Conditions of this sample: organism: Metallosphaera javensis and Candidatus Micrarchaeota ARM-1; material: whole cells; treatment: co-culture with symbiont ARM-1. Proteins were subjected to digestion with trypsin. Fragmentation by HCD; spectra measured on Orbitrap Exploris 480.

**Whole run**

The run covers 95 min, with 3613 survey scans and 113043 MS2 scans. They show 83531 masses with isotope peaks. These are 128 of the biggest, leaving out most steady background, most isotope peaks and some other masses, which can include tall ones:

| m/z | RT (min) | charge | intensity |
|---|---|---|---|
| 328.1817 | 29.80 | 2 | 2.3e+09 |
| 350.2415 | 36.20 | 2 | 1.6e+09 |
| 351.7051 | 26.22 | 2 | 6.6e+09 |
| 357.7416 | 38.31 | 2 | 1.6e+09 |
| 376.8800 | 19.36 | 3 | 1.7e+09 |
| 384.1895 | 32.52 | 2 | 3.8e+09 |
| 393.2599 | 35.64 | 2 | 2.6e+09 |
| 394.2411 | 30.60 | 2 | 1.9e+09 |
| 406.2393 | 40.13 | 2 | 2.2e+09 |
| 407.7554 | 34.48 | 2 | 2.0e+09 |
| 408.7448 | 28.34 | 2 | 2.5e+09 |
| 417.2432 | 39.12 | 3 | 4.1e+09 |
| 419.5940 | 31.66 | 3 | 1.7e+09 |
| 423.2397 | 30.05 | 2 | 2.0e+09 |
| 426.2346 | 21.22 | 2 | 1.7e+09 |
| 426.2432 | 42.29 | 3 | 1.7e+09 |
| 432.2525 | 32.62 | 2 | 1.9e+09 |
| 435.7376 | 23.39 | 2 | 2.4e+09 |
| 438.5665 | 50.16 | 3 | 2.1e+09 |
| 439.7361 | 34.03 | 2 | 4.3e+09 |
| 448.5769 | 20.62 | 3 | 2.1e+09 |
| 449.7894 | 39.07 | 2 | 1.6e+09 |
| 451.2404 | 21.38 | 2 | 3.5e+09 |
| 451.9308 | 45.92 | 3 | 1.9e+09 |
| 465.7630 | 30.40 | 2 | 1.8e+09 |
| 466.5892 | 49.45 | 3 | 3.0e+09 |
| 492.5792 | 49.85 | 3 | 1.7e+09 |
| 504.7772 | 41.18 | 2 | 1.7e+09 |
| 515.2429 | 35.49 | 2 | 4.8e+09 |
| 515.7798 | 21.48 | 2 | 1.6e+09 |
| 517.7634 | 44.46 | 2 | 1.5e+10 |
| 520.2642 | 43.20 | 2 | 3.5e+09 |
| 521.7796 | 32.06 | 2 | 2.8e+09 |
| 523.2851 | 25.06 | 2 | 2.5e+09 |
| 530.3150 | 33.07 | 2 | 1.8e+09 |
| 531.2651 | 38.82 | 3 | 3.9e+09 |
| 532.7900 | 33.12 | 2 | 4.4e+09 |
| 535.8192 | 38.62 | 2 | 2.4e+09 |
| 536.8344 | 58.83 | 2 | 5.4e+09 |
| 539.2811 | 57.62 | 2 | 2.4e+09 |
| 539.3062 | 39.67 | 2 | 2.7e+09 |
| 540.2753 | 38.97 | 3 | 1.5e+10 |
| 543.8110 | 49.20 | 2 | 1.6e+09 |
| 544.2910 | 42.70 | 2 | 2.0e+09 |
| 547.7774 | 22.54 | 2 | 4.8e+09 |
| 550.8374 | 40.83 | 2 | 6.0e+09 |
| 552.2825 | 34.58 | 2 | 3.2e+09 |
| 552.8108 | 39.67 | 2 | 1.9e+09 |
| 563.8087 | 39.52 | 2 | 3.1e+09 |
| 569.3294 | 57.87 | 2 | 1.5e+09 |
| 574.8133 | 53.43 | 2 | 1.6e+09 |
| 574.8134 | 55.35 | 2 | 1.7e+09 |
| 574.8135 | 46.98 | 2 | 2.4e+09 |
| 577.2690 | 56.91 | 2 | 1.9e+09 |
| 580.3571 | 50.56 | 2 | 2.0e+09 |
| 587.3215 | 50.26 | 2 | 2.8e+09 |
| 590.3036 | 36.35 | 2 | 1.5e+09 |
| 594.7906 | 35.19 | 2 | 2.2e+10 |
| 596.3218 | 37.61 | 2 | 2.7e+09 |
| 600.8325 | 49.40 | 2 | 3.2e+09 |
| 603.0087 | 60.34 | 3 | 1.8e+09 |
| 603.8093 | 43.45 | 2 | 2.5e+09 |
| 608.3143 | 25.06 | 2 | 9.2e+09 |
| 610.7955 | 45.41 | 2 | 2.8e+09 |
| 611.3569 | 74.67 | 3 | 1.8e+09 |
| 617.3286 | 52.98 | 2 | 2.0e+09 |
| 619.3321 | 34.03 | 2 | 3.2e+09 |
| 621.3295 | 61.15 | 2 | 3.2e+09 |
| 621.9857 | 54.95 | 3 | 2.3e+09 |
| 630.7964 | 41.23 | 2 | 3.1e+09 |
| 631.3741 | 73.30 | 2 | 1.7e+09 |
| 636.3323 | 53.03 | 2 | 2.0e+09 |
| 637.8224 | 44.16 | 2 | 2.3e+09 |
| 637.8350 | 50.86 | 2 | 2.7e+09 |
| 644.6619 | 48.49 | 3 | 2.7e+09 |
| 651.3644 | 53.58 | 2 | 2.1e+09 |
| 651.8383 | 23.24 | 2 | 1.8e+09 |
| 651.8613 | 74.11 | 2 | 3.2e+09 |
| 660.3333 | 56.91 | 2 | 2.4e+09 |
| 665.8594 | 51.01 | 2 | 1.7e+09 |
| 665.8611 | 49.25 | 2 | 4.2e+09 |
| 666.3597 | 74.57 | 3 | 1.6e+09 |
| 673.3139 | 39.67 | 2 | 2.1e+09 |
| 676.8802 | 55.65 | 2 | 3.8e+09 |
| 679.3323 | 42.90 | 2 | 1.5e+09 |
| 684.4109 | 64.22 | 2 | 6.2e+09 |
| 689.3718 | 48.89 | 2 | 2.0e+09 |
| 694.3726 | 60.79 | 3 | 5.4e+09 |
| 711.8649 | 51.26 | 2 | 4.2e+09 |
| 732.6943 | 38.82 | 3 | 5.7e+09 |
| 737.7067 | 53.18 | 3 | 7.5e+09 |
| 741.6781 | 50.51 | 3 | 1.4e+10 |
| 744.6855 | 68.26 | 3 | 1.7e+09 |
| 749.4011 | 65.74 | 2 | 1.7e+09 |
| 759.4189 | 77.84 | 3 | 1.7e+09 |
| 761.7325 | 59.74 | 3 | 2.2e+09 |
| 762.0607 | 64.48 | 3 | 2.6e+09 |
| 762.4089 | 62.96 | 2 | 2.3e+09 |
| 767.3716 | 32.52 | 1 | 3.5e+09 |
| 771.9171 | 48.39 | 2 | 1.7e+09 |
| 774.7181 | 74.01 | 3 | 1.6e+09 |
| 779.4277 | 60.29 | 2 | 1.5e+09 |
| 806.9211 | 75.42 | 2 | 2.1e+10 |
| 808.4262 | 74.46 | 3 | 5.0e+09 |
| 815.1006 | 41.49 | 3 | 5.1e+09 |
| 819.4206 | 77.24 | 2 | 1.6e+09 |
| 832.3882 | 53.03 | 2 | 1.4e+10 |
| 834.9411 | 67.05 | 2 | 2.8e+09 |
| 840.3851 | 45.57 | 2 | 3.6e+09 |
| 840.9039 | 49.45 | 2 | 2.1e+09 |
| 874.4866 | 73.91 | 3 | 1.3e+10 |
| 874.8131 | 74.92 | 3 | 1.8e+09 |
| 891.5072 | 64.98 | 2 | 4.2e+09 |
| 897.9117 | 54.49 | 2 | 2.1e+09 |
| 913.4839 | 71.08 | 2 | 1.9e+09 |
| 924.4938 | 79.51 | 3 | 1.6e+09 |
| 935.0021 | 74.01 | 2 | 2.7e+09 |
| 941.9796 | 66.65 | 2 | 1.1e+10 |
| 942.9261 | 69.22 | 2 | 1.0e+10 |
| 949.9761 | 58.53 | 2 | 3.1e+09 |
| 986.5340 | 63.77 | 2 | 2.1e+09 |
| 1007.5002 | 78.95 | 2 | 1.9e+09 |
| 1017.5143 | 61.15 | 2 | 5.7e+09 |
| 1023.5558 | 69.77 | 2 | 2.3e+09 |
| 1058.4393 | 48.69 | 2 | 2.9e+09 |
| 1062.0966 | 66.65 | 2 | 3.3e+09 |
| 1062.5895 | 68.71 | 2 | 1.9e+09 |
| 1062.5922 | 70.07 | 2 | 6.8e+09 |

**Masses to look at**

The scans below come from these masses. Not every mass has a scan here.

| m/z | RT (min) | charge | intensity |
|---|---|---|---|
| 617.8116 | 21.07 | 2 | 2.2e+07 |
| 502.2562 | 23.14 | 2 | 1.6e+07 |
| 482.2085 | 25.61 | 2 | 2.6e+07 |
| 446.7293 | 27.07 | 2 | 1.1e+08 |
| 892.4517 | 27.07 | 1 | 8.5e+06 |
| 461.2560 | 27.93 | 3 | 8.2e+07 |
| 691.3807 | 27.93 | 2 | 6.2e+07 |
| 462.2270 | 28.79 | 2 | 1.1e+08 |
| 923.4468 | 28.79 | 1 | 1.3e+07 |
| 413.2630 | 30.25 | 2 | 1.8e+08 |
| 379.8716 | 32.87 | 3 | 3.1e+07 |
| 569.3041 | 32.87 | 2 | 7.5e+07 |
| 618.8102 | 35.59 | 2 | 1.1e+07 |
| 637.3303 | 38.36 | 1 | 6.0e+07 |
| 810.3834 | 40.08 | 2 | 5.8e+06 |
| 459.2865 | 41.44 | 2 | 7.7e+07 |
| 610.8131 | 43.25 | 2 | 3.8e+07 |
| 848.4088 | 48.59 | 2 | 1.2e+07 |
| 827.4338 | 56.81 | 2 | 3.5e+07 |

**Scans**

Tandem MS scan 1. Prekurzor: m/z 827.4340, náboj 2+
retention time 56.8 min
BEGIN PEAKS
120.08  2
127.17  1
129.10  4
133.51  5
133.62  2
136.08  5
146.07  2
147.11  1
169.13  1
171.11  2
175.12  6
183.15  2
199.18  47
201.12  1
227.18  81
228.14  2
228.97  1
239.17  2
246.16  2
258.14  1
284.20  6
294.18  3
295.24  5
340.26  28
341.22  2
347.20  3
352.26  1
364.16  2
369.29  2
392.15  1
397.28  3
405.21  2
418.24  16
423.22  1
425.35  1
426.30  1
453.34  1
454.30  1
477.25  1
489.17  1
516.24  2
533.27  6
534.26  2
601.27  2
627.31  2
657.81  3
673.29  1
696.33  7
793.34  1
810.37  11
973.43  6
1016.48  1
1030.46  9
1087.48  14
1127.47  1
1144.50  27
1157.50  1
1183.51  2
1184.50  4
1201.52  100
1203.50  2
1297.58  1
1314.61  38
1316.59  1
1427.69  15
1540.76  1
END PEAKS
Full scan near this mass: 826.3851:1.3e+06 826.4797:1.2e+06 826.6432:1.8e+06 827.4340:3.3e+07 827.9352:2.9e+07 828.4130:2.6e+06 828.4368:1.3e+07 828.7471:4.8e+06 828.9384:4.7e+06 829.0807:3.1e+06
Fragment matches: 1201.52 = y12, 227.18 = b2, 199.18 = a2, 1314.61 = y13, 340.26 = b3, 1144.50 = y11, 418.24 = y4, 1427.69 = y14, 1087.48 = y10, 810.37 = y7, 1030.46 = y9, 696.33 = y6, 175.12 = y1, 533.27 = y5, 973.43 = y8, 284.20 = internal-LLG, 136.08 = imm. Y, 1184.50 = y12-NH3, 397.28 = internal-LLLG, 657.81 = y13²⁺, 347.20 = y3, 341.22 = internal-LLGG, 246.16 = y2, 171.11 = internal-LG, 1183.51 = y12-H2O, 516.24 = y5-NH3, 228.14 = internal-LGG, 601.27 = y12²⁺, 1297.58 = y13-NH3, 793.34 = y7-NH3, 425.35 = a4, 1127.47 = y11-NH3, 1540.76 = y15, 392.15 = internal-GGYN, 453.34 = b4
Suggested sequence: ILLLGGGGYNYDATAR
Reliability: 99%
Could also be: none

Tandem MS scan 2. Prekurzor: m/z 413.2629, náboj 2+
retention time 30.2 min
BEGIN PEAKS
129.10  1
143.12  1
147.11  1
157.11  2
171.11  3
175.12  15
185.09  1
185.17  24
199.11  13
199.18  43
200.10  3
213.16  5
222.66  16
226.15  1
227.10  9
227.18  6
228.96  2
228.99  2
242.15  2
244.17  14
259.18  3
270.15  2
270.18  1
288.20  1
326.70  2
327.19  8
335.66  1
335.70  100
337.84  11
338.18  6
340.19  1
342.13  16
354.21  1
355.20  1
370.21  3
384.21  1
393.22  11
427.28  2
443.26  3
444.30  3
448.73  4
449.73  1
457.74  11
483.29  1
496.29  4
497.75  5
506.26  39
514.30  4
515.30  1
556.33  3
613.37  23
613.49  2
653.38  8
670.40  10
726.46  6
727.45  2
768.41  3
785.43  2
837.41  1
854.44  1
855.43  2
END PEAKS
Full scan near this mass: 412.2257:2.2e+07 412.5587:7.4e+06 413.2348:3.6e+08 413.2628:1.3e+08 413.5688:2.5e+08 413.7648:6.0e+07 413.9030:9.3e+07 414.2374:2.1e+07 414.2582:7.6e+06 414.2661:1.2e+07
Fragment matches: 185.17 = a2, 613.37 = y6, 244.17 = y2, 726.46 = y7, 213.16 = b2, 443.26 = y4, 226.15 = y2-H2O, 355.20 = y3-NH3, 270.18 = b3, 129.10 = y1-H2O, 354.21 = y3-H2O, 147.11 = y1
Suggested sequence: VLGLAQPK
Reliability: 85%
Could also be: none

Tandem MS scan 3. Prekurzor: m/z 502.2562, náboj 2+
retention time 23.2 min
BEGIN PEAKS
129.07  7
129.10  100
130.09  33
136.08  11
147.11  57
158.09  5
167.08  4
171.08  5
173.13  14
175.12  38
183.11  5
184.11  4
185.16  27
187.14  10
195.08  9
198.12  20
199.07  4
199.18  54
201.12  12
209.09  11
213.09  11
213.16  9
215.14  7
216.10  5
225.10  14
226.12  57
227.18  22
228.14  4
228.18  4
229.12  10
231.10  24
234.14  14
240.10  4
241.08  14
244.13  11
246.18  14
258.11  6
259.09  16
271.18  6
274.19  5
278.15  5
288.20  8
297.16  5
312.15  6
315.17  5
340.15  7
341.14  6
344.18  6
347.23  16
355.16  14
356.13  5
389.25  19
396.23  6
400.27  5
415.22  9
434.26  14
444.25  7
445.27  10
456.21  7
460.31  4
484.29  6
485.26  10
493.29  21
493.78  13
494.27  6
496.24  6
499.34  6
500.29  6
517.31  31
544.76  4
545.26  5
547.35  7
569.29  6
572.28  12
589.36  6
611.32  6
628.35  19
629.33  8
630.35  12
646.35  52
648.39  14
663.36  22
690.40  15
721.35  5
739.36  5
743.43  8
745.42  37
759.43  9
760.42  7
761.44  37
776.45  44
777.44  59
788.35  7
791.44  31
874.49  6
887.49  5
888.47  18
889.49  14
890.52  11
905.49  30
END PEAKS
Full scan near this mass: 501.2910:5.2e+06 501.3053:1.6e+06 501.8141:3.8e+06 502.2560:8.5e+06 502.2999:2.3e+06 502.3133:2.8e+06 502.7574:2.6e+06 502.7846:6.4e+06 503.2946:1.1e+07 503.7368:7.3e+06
Fragment matches: 646.35 = y5, 175.12 = y1, 745.42 = y6, 517.31 = y4, 231.10 = a2, 389.25 = y3, 259.09 = b2, 241.08 = b2-H2O, 288.20 = y2, 340.15 = b3-H2O, 500.29 = y4-NH3, 271.18 = y2-NH3, 315.17 = y5-NH3²⁺, 158.09 = y1-NH3
Suggested sequence: EEVEQTLR
Reliability: 99%
Could also be: none

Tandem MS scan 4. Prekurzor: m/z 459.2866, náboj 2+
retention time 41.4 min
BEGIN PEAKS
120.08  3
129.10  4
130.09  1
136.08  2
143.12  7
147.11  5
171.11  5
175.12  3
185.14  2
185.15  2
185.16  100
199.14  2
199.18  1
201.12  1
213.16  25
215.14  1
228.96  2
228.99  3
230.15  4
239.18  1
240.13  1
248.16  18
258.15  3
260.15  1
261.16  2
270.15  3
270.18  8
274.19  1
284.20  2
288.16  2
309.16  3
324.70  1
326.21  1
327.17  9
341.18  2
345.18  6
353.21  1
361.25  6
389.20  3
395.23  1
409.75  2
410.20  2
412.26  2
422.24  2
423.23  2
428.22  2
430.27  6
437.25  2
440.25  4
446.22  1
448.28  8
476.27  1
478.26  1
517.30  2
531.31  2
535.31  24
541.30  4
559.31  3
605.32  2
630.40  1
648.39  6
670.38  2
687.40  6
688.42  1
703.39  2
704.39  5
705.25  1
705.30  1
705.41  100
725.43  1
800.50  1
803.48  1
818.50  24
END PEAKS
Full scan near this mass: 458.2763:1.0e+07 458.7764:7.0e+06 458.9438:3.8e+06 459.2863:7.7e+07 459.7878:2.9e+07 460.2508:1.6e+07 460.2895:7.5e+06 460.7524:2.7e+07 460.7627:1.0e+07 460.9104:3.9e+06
Fragment matches: 705.41 = y7, 185.16 = a2, 213.16 = b2, 535.31 = y5, 818.50 = y8, 248.16 = y2, 270.18 = b3, 448.28 = y4, 143.12 = internal-LG-CO, 648.39 = y6, 361.25 = y3, 687.40 = y7-H2O, 345.18 = internal-GISS, 430.27 = y4-H2O, 147.11 = y1, 171.11 = internal-LG, 129.10 = y1-H2O, 230.15 = y2-H2O, 270.15 = internal-ISS-H2O, 258.15 = internal-GIS, 389.20 = internal-SSLT, 517.30 = y5-H2O, 288.16 = internal-ISS, 409.75 = y8²⁺, 284.20 = internal-LGI, 324.70 = y6²⁺, 130.09 = y1-NH3, 800.50 = y8-H2O, 240.13 = internal-GIS-H2O, 215.14 = internal-LT, 353.21 = y7²⁺, 201.12 = internal-IS
Suggested sequence: VLGISSLTK
Reliability: 99%
Could also be: none

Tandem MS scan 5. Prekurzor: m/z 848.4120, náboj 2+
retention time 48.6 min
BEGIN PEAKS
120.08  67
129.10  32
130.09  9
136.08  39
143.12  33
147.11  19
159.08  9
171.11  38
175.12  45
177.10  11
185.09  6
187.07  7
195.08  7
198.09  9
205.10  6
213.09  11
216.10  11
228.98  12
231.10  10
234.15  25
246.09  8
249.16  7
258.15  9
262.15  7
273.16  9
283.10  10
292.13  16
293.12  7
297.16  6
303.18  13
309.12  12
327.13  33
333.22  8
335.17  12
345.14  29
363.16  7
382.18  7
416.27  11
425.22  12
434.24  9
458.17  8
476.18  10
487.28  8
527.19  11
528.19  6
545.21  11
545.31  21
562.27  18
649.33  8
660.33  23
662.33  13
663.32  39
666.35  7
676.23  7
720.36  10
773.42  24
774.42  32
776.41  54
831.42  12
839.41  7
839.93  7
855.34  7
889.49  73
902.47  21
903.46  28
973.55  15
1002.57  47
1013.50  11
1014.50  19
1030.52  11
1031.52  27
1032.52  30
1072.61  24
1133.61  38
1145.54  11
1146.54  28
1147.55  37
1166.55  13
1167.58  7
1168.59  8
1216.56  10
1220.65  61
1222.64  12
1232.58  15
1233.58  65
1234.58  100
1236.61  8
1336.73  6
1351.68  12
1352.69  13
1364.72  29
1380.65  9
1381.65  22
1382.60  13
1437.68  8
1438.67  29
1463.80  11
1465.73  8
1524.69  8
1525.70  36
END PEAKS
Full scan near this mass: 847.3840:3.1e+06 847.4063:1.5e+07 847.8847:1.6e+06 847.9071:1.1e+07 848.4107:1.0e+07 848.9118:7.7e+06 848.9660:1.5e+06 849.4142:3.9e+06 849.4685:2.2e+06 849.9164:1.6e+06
Fragment matches: no ion series assigned
Suggested sequence: unknown

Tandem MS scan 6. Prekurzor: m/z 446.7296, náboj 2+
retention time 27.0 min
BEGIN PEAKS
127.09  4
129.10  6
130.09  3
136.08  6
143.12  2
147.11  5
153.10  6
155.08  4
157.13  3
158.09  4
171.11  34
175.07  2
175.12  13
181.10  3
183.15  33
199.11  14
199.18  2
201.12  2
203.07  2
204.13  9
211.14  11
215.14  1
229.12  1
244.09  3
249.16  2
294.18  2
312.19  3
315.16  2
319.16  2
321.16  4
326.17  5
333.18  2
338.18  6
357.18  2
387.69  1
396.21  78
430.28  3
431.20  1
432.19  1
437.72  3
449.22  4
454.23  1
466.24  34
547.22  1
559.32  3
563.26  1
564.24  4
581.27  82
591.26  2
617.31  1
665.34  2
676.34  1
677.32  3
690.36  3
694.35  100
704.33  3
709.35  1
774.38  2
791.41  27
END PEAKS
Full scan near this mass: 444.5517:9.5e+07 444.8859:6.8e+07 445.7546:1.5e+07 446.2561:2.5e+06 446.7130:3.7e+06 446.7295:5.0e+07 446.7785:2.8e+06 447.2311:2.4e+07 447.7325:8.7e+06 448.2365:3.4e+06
Fragment matches: 694.35 = y5, 581.27 = y4, 396.21 = y6²⁺, 171.11 = a2, 466.24 = y3, 183.15 = internal-PL-CO, 791.41 = y6, 199.11 = b2, 175.12 = y1, 211.14 = internal-PL, 136.08 = imm. Y, 338.18 = y2, 326.17 = internal-PLD, 564.24 = y4-NH3, 449.22 = y3-NH3, 158.09 = y1-NH3, 321.16 = y2-NH3, 437.72 = precursor-H2O²⁺, 312.19 = b3, 244.09 = internal-DQ, 677.32 = y5-NH3, 181.10 = b2-H2O, 357.18 = internal-LDQ, 294.18 = b3-H2O, 201.12 = internal-LD-CO, 774.38 = y6-NH3, 229.12 = internal-LD, 676.34 = y5-H2O, 387.69 = y6-NH3²⁺, 563.26 = y4-H2O, 454.23 = internal-PLDQ
Suggested sequence: TPLDQYR
Reliability: 99%
Could also be: none

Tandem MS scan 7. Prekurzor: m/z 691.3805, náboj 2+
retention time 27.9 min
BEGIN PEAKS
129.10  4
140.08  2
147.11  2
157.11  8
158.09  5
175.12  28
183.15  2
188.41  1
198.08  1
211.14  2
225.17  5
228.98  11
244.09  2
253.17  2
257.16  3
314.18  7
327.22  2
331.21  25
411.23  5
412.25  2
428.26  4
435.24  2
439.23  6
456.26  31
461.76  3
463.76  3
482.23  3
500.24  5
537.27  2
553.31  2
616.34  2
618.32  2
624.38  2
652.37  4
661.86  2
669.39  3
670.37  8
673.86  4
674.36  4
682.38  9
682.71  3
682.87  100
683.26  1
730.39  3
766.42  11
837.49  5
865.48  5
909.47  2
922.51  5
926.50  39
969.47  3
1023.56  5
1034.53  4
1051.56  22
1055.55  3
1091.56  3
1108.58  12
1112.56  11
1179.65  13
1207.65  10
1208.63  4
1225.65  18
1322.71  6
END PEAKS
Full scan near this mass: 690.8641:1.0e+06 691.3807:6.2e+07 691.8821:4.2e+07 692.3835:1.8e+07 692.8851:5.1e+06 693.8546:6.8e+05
Fragment matches: 682.87 = precursor-NH3²⁺, 926.50 = y9, 456.26 = b4, 175.12 = y1, 331.21 = y3, 1051.56 = b10, 1225.65 = y12, 1179.65 = a12, 1108.58 = b11, 1112.56 = y11, 766.42 = b7, 1207.65 = b12, 682.38 = precursor-H2O²⁺, 157.11 = y1-H2O, 314.18 = y3-NH3, 439.23 = b4-NH3, 158.09 = y1-NH3, 922.51 = b9, 865.48 = b8, 837.49 = a8, 1023.56 = a10, 500.24 = y5-NH3, 428.26 = a4, 1208.63 = y12-NH3, 1034.53 = b10-NH3, 652.37 = b6, 1091.56 = b11-NH3, 730.39 = y7, 257.16 = y2-NH3, 463.76 = y9²⁺, 1055.55 = y10, 461.76 = b9²⁺, 624.38 = a6, 253.17 = b2-NH3, 616.34 = y6, 327.22 = b3, 244.09 = internal-GEG, 909.47 = y9-NH3, 553.31 = b5
Suggested sequence: RLGEPVNVGEGVR
Reliability: 99%
Could also be: none

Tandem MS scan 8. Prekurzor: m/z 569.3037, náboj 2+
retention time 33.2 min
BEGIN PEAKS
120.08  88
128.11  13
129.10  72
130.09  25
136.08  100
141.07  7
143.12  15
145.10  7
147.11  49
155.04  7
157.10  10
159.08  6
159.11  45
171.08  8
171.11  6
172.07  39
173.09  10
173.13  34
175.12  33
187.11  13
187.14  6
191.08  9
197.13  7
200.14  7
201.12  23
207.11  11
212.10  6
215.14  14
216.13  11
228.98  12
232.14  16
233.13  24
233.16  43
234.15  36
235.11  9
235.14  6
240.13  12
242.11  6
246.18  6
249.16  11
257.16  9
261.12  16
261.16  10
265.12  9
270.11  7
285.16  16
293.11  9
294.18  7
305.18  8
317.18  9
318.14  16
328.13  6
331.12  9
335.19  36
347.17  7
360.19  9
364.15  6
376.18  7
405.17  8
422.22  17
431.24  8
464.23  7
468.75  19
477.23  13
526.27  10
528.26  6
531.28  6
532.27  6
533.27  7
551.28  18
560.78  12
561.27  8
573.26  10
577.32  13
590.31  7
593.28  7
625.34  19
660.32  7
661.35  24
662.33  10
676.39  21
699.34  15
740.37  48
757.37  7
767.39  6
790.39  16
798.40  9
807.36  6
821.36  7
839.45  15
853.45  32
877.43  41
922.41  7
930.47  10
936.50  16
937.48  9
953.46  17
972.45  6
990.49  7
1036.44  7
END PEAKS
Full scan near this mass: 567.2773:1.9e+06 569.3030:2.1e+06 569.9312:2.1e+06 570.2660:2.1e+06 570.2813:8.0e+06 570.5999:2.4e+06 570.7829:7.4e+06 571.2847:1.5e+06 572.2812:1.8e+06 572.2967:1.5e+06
Fragment matches: 740.37 = y6, 172.07 = b2, 175.12 = y1, 853.45 = y7, 625.34 = y5, 285.16 = b3, 526.27 = y4, 257.16 = a3, 155.04 = b2-NH3
Suggested sequence: GNIIDVVHDR
Reliability: 90%
Could also be: none
Probably co-isolated: FLSQDLESAK (2+, m/z 569.29): 147.11 = y1, 261.16 = b2, 305.18 = y3, 662.33 = y6, 790.39 = y7, 877.43 = y8

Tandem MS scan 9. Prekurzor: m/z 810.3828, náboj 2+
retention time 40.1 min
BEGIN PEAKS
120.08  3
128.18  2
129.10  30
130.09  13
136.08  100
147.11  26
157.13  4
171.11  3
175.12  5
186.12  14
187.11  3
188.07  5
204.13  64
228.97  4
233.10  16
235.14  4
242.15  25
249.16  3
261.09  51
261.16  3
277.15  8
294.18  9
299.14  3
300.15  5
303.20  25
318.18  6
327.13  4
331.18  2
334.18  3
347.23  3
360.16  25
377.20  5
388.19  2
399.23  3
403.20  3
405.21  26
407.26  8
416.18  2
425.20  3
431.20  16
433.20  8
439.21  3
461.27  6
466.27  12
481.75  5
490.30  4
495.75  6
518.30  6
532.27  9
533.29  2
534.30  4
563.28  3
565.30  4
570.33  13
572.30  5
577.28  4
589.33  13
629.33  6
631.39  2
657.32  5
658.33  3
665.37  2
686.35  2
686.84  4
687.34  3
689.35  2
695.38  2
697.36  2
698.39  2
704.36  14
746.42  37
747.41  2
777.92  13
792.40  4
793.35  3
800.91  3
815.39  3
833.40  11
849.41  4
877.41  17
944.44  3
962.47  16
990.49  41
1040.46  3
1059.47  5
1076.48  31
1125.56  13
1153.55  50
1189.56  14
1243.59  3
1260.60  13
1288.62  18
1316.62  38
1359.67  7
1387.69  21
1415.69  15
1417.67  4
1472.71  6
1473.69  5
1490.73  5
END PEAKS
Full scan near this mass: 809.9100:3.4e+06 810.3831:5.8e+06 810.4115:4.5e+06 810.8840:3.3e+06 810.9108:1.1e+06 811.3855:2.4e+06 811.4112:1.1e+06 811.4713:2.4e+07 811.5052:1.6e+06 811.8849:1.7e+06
Fragment matches: no ion series assigned
Suggested sequence: unidentified

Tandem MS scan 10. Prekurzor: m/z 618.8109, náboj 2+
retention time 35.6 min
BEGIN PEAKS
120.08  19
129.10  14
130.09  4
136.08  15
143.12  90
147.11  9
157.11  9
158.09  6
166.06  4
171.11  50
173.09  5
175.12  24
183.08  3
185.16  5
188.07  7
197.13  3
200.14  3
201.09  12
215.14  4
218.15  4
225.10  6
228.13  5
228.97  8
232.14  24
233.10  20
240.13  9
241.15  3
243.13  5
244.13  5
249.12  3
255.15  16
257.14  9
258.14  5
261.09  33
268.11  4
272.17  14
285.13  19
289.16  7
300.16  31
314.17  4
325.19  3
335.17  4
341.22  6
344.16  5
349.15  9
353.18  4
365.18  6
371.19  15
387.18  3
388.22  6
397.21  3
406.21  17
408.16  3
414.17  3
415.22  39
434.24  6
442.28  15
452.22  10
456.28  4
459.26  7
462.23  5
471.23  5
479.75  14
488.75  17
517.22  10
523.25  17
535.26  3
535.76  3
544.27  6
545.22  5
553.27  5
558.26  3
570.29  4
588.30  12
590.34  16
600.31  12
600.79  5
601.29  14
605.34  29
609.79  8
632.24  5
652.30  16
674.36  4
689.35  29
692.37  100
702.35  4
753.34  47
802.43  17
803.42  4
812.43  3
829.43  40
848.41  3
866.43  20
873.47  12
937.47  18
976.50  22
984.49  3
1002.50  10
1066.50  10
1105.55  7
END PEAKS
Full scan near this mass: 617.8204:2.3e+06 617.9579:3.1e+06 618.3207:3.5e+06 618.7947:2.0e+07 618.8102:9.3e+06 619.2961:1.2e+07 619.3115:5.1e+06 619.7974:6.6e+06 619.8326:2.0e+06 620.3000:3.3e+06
Fragment matches: 143.12 = a2, 171.11 = b2, 753.34 = y7, 415.22 = internal-EALT, 300.16 = b3, 689.35 = y7-CH4SO, 866.43 = y8, 937.47 = y9, 802.43 = y8-CH4SO, 523.25 = y5, 652.30 = y6, 371.19 = b4, 129.10 = y1-H2O, 588.30 = y6-CH4SO, 873.47 = y9-CH4SO, 452.22 = y4, 1002.50 = y10-CH4SO, 1066.50 = y10, 147.11 = y1, 459.26 = y5-CH4SO, 365.18 = y3, 388.22 = y4-CH4SO, 218.15 = y2, 130.09 = y1-NH3, 353.18 = b4-H2O, 314.17 = internal-IEA, 200.14 = y2-H2O
Suggested sequence: GIEALTEASM(+15.99)AK
Reliability: 99%
Could also be: none

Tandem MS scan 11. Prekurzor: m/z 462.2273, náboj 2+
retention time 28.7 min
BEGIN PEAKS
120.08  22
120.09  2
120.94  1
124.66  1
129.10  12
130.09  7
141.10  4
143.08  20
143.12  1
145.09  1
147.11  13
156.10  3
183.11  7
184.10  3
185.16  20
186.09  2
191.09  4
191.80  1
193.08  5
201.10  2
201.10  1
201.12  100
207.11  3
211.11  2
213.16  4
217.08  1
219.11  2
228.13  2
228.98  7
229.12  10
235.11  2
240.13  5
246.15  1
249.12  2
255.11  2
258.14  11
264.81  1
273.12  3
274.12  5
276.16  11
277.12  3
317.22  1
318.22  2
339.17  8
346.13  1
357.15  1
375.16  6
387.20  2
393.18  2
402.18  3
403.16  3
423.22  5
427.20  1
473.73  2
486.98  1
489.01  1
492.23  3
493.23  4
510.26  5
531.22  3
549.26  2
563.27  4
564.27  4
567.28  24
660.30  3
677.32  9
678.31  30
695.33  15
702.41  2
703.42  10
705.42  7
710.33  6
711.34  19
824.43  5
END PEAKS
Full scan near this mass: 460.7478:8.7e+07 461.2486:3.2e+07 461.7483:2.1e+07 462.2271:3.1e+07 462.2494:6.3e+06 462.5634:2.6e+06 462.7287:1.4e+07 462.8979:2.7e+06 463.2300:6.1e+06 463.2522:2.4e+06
Fragment matches: 201.12 = a2, 678.31 = y6-NH3, 567.28 = y5, 120.08 = imm. F, 695.33 = y6, 147.11 = y1, 129.10 = y1-H2O, 276.16 = y2, 258.14 = y2-H2O, 229.12 = b2, 677.32 = y6-H2O, 339.17 = b3-H2O, 130.09 = y1-NH3, 423.22 = y3, 510.26 = y4, 493.23 = y4-NH3, 273.12 = internal-QGS, 277.12 = internal-FE, 207.11 = internal-SF-CO, 186.09 = internal-QG, 255.11 = internal-QGS-H2O, 249.12 = internal-FE-CO, 549.26 = y5-H2O, 211.11 = b2-H2O, 235.11 = internal-SF
Suggested sequence: DLQGSFEK
Reliability: 95%
Could also be: none

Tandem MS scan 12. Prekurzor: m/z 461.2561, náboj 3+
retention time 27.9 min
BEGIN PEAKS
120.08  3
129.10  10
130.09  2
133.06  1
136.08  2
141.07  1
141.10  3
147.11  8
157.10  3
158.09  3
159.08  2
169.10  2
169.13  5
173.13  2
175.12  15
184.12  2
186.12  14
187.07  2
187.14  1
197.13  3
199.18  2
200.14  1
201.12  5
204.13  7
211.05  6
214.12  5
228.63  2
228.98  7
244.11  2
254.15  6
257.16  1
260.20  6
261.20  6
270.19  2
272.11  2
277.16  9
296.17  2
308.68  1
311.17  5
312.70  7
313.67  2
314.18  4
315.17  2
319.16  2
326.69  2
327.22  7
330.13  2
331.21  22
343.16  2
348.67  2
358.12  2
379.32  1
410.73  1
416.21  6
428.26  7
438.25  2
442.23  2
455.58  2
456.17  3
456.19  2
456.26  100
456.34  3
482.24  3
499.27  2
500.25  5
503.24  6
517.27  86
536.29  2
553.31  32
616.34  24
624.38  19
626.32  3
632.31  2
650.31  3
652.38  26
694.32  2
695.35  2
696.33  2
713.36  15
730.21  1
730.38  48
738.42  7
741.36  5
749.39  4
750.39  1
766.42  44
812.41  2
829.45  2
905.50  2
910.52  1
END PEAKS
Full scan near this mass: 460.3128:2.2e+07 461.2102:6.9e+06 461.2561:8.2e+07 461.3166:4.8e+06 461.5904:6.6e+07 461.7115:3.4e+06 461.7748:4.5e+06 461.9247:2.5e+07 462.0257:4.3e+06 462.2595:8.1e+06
Same neutral mass as scan 7, in a different charge state and at about the same time. The peaks in common include that scan's b4, b5, b6, b7, y1, y3, y6 and y7.
Fragment matches: 456.26 = b4, 517.27 = y5, 730.38 = y7, 766.42 = b7, 553.31 = b5, 652.38 = b6, 616.34 = y6, 331.21 = y3, 624.38 = a6, 175.12 = y1, 713.36 = y7-NH3, 186.12 = internal-VN-CO, 129.10 = internal-VG-CO, 277.16 = b5²⁺, 428.26 = a4, 738.42 = a7, 169.13 = internal-PV-CO, 500.25 = y5-NH3, 311.17 = internal-PVN, 214.12 = internal-VN, 314.18 = y3-NH3, 749.39 = b7-NH3, 197.13 = internal-PV, 157.10 = internal-VG, 158.09 = y1-NH3, 438.25 = b4-H2O, 159.08 = internal-GE-CO, 343.16 = internal-VGEG, 270.19 = b2, 228.63 = b4²⁺, 326.69 = b6²⁺, 187.07 = internal-GE, 829.45 = y8, 455.58 = precursor-NH3³⁺, 536.29 = b5-NH3, 257.16 = y2-NH3, 308.68 = y6²⁺
Suggested sequence: RLGEPVNVGEGVR
Reliability: 99%
Could also be: none

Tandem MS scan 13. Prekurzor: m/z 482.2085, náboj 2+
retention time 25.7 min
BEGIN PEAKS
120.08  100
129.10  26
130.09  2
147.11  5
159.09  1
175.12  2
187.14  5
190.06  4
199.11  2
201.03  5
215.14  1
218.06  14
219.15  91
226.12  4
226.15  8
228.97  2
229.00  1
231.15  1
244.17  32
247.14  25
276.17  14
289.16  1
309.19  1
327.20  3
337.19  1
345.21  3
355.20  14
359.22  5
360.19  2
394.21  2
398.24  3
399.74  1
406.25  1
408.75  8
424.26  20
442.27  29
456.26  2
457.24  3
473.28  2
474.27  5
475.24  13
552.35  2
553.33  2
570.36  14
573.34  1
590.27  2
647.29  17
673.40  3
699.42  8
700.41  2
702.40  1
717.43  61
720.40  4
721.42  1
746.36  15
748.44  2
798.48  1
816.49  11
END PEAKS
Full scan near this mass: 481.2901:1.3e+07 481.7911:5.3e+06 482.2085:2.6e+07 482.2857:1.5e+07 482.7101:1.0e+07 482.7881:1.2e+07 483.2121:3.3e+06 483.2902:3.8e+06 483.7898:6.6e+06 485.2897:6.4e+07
Fragment matches: 647.29 = y6, 746.36 = y7, 218.06 = b2, 475.24 = y4, 190.06 = a2, 590.27 = y5, 175.12 = y1, 289.16 = y3, 159.09 = imm. W
Suggested sequence: GC(+57.02)VGDWGGR
Reliability: 90%
Could also be: none

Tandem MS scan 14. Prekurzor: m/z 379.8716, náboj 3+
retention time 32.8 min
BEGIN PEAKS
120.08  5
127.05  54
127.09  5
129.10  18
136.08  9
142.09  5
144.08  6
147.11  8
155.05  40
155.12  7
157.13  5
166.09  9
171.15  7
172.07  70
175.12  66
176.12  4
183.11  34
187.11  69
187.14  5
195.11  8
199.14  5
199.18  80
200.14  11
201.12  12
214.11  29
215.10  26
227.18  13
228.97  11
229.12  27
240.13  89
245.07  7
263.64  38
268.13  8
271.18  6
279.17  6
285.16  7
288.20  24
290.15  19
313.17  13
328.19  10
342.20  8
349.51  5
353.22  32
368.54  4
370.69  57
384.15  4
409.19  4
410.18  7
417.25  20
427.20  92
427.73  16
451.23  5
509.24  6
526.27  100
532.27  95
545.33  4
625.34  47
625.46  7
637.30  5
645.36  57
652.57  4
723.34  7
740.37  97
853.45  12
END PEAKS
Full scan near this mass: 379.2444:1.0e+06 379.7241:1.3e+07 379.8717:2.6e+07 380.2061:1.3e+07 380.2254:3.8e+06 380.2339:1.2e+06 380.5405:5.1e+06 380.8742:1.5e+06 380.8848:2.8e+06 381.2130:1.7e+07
The same neutral mass as scan 8, in a different charge state and at about the same time. The peaks in common include scan 8's b2, b3, y1, y4, y5, y6 and y7.
Fragment matches: 526.27 = y4, 740.37 = y6, 427.20 = y3, 199.18 = internal-II-CO, 172.07 = b2, 187.11 = internal-DV-CO, 175.12 = y1, 370.69 = y6²⁺, 625.34 = y5, 155.05 = b2-NH3, 263.64 = y4²⁺, 214.11 = y3²⁺, 229.12 = internal-ID, 215.10 = internal-DV, 290.15 = y2, 313.17 = y5²⁺, 227.18 = internal-II, 853.45 = y7, 201.12 = internal-ID-CO, 328.19 = internal-IDV, 268.13 = b3-NH3, 342.20 = internal-IID, 171.15 = internal-VV-CO, 410.18 = y3-NH3, 723.34 = y6-NH3, 285.16 = b3, 509.24 = y4-NH3, 144.08 = a2, 199.14 = internal-VV, 409.19 = y3-H2O
Suggested sequence: GNIIDVVHDR
Reliability: 99%
Could also be: none

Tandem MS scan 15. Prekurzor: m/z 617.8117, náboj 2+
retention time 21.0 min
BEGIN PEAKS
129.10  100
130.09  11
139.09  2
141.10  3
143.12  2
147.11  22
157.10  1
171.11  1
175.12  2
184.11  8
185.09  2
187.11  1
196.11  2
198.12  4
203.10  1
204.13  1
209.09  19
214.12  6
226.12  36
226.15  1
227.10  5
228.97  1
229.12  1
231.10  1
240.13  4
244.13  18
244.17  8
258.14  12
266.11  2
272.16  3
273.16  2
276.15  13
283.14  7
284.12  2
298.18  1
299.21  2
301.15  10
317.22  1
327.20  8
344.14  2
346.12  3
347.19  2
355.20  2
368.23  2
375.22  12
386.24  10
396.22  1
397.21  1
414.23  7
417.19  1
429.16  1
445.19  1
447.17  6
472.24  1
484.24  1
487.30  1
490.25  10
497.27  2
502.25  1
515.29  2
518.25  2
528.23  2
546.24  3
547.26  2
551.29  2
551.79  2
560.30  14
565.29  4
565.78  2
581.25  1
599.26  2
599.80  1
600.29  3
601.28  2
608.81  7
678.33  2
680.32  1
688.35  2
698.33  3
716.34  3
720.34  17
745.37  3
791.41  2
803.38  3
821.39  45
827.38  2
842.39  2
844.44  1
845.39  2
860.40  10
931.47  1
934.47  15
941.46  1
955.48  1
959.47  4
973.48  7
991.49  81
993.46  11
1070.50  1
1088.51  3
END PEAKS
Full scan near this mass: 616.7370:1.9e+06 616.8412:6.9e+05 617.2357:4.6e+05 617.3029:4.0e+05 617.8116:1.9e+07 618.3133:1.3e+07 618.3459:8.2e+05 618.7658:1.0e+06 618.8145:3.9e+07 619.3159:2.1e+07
Fragment matches: no ion series assigned
Suggested sequence: unassigned

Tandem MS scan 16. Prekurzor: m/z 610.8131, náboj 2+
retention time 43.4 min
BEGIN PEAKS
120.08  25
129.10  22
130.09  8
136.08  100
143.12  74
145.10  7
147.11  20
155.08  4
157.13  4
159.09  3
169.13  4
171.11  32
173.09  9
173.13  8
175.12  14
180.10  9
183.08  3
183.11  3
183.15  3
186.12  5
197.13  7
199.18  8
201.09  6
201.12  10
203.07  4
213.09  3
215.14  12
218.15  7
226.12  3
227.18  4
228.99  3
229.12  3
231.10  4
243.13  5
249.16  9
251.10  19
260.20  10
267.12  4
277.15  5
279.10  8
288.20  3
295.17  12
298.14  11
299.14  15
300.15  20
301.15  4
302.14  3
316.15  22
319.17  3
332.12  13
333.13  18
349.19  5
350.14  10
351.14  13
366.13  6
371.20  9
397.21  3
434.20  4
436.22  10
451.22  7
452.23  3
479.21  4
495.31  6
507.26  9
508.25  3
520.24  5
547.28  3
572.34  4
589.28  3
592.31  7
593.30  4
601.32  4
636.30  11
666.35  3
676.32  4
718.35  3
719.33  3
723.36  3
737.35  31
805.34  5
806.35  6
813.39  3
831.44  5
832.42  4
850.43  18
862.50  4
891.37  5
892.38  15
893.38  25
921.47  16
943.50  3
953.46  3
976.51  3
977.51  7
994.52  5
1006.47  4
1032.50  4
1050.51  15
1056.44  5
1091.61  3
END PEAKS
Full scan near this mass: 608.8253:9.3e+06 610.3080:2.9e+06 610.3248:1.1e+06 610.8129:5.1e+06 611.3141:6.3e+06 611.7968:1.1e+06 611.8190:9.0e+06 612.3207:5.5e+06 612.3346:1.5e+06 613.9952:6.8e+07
Compared with scan 10, the neutral mass is about 16.00 Da lighter. Recurring here: that scan's b2, b3, b4, y1 and y2. Moved by the same mass: scan 10's y3 to 349.19, y4 to 436.22, y5 to 507.26, y6 to 636.30, y7 to 737.35.
Fragment matches: 143.12 = a2, 171.11 = b2, 737.35 = y7, 129.10 = y1-H2O, 300.15 = b3, 147.11 = y1, 850.43 = y8, 921.47 = y9, 1050.51 = y10, 636.30 = y6, 201.12 = y2-NH3, 436.22 = y4, 371.20 = b4, 507.26 = y5, 130.09 = y1-NH3, 218.15 = y2, 349.19 = y3, 1032.50 = y10-H2O, 832.42 = y8-H2O, 302.14 = internal-TEA
Suggested sequence: GIEALTEASMAK
Reliability: 99%
Could also be: none

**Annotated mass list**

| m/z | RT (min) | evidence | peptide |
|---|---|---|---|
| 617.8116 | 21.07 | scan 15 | unassigned |
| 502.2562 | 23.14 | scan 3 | EEVEQTLR |
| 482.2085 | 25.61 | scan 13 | GC(+57.02)VGDWGGR |
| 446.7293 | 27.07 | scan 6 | TPLDQYR |
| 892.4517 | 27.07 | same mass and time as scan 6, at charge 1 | TPLDQYR |
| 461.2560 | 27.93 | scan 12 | RLGEPVNVGEGVR |
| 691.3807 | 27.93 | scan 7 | RLGEPVNVGEGVR |
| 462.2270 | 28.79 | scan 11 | DLQGSFEK |
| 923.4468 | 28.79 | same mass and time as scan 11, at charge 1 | DLQGSFEK |
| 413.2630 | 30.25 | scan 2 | VLGLAQPK |
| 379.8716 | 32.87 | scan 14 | GNIIDVVHDR |
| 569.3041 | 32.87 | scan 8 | GNIIDVVHDR |
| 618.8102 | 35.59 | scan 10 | GIEALTEASM(+15.99)AK |
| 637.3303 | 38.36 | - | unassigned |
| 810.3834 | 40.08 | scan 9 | unassigned |
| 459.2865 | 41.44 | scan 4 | VLGISSLTK |
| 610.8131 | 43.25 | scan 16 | GIEALTEASMAK |
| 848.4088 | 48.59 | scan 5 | unassigned |
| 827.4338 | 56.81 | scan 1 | ILLLGGGGYNYDATAR |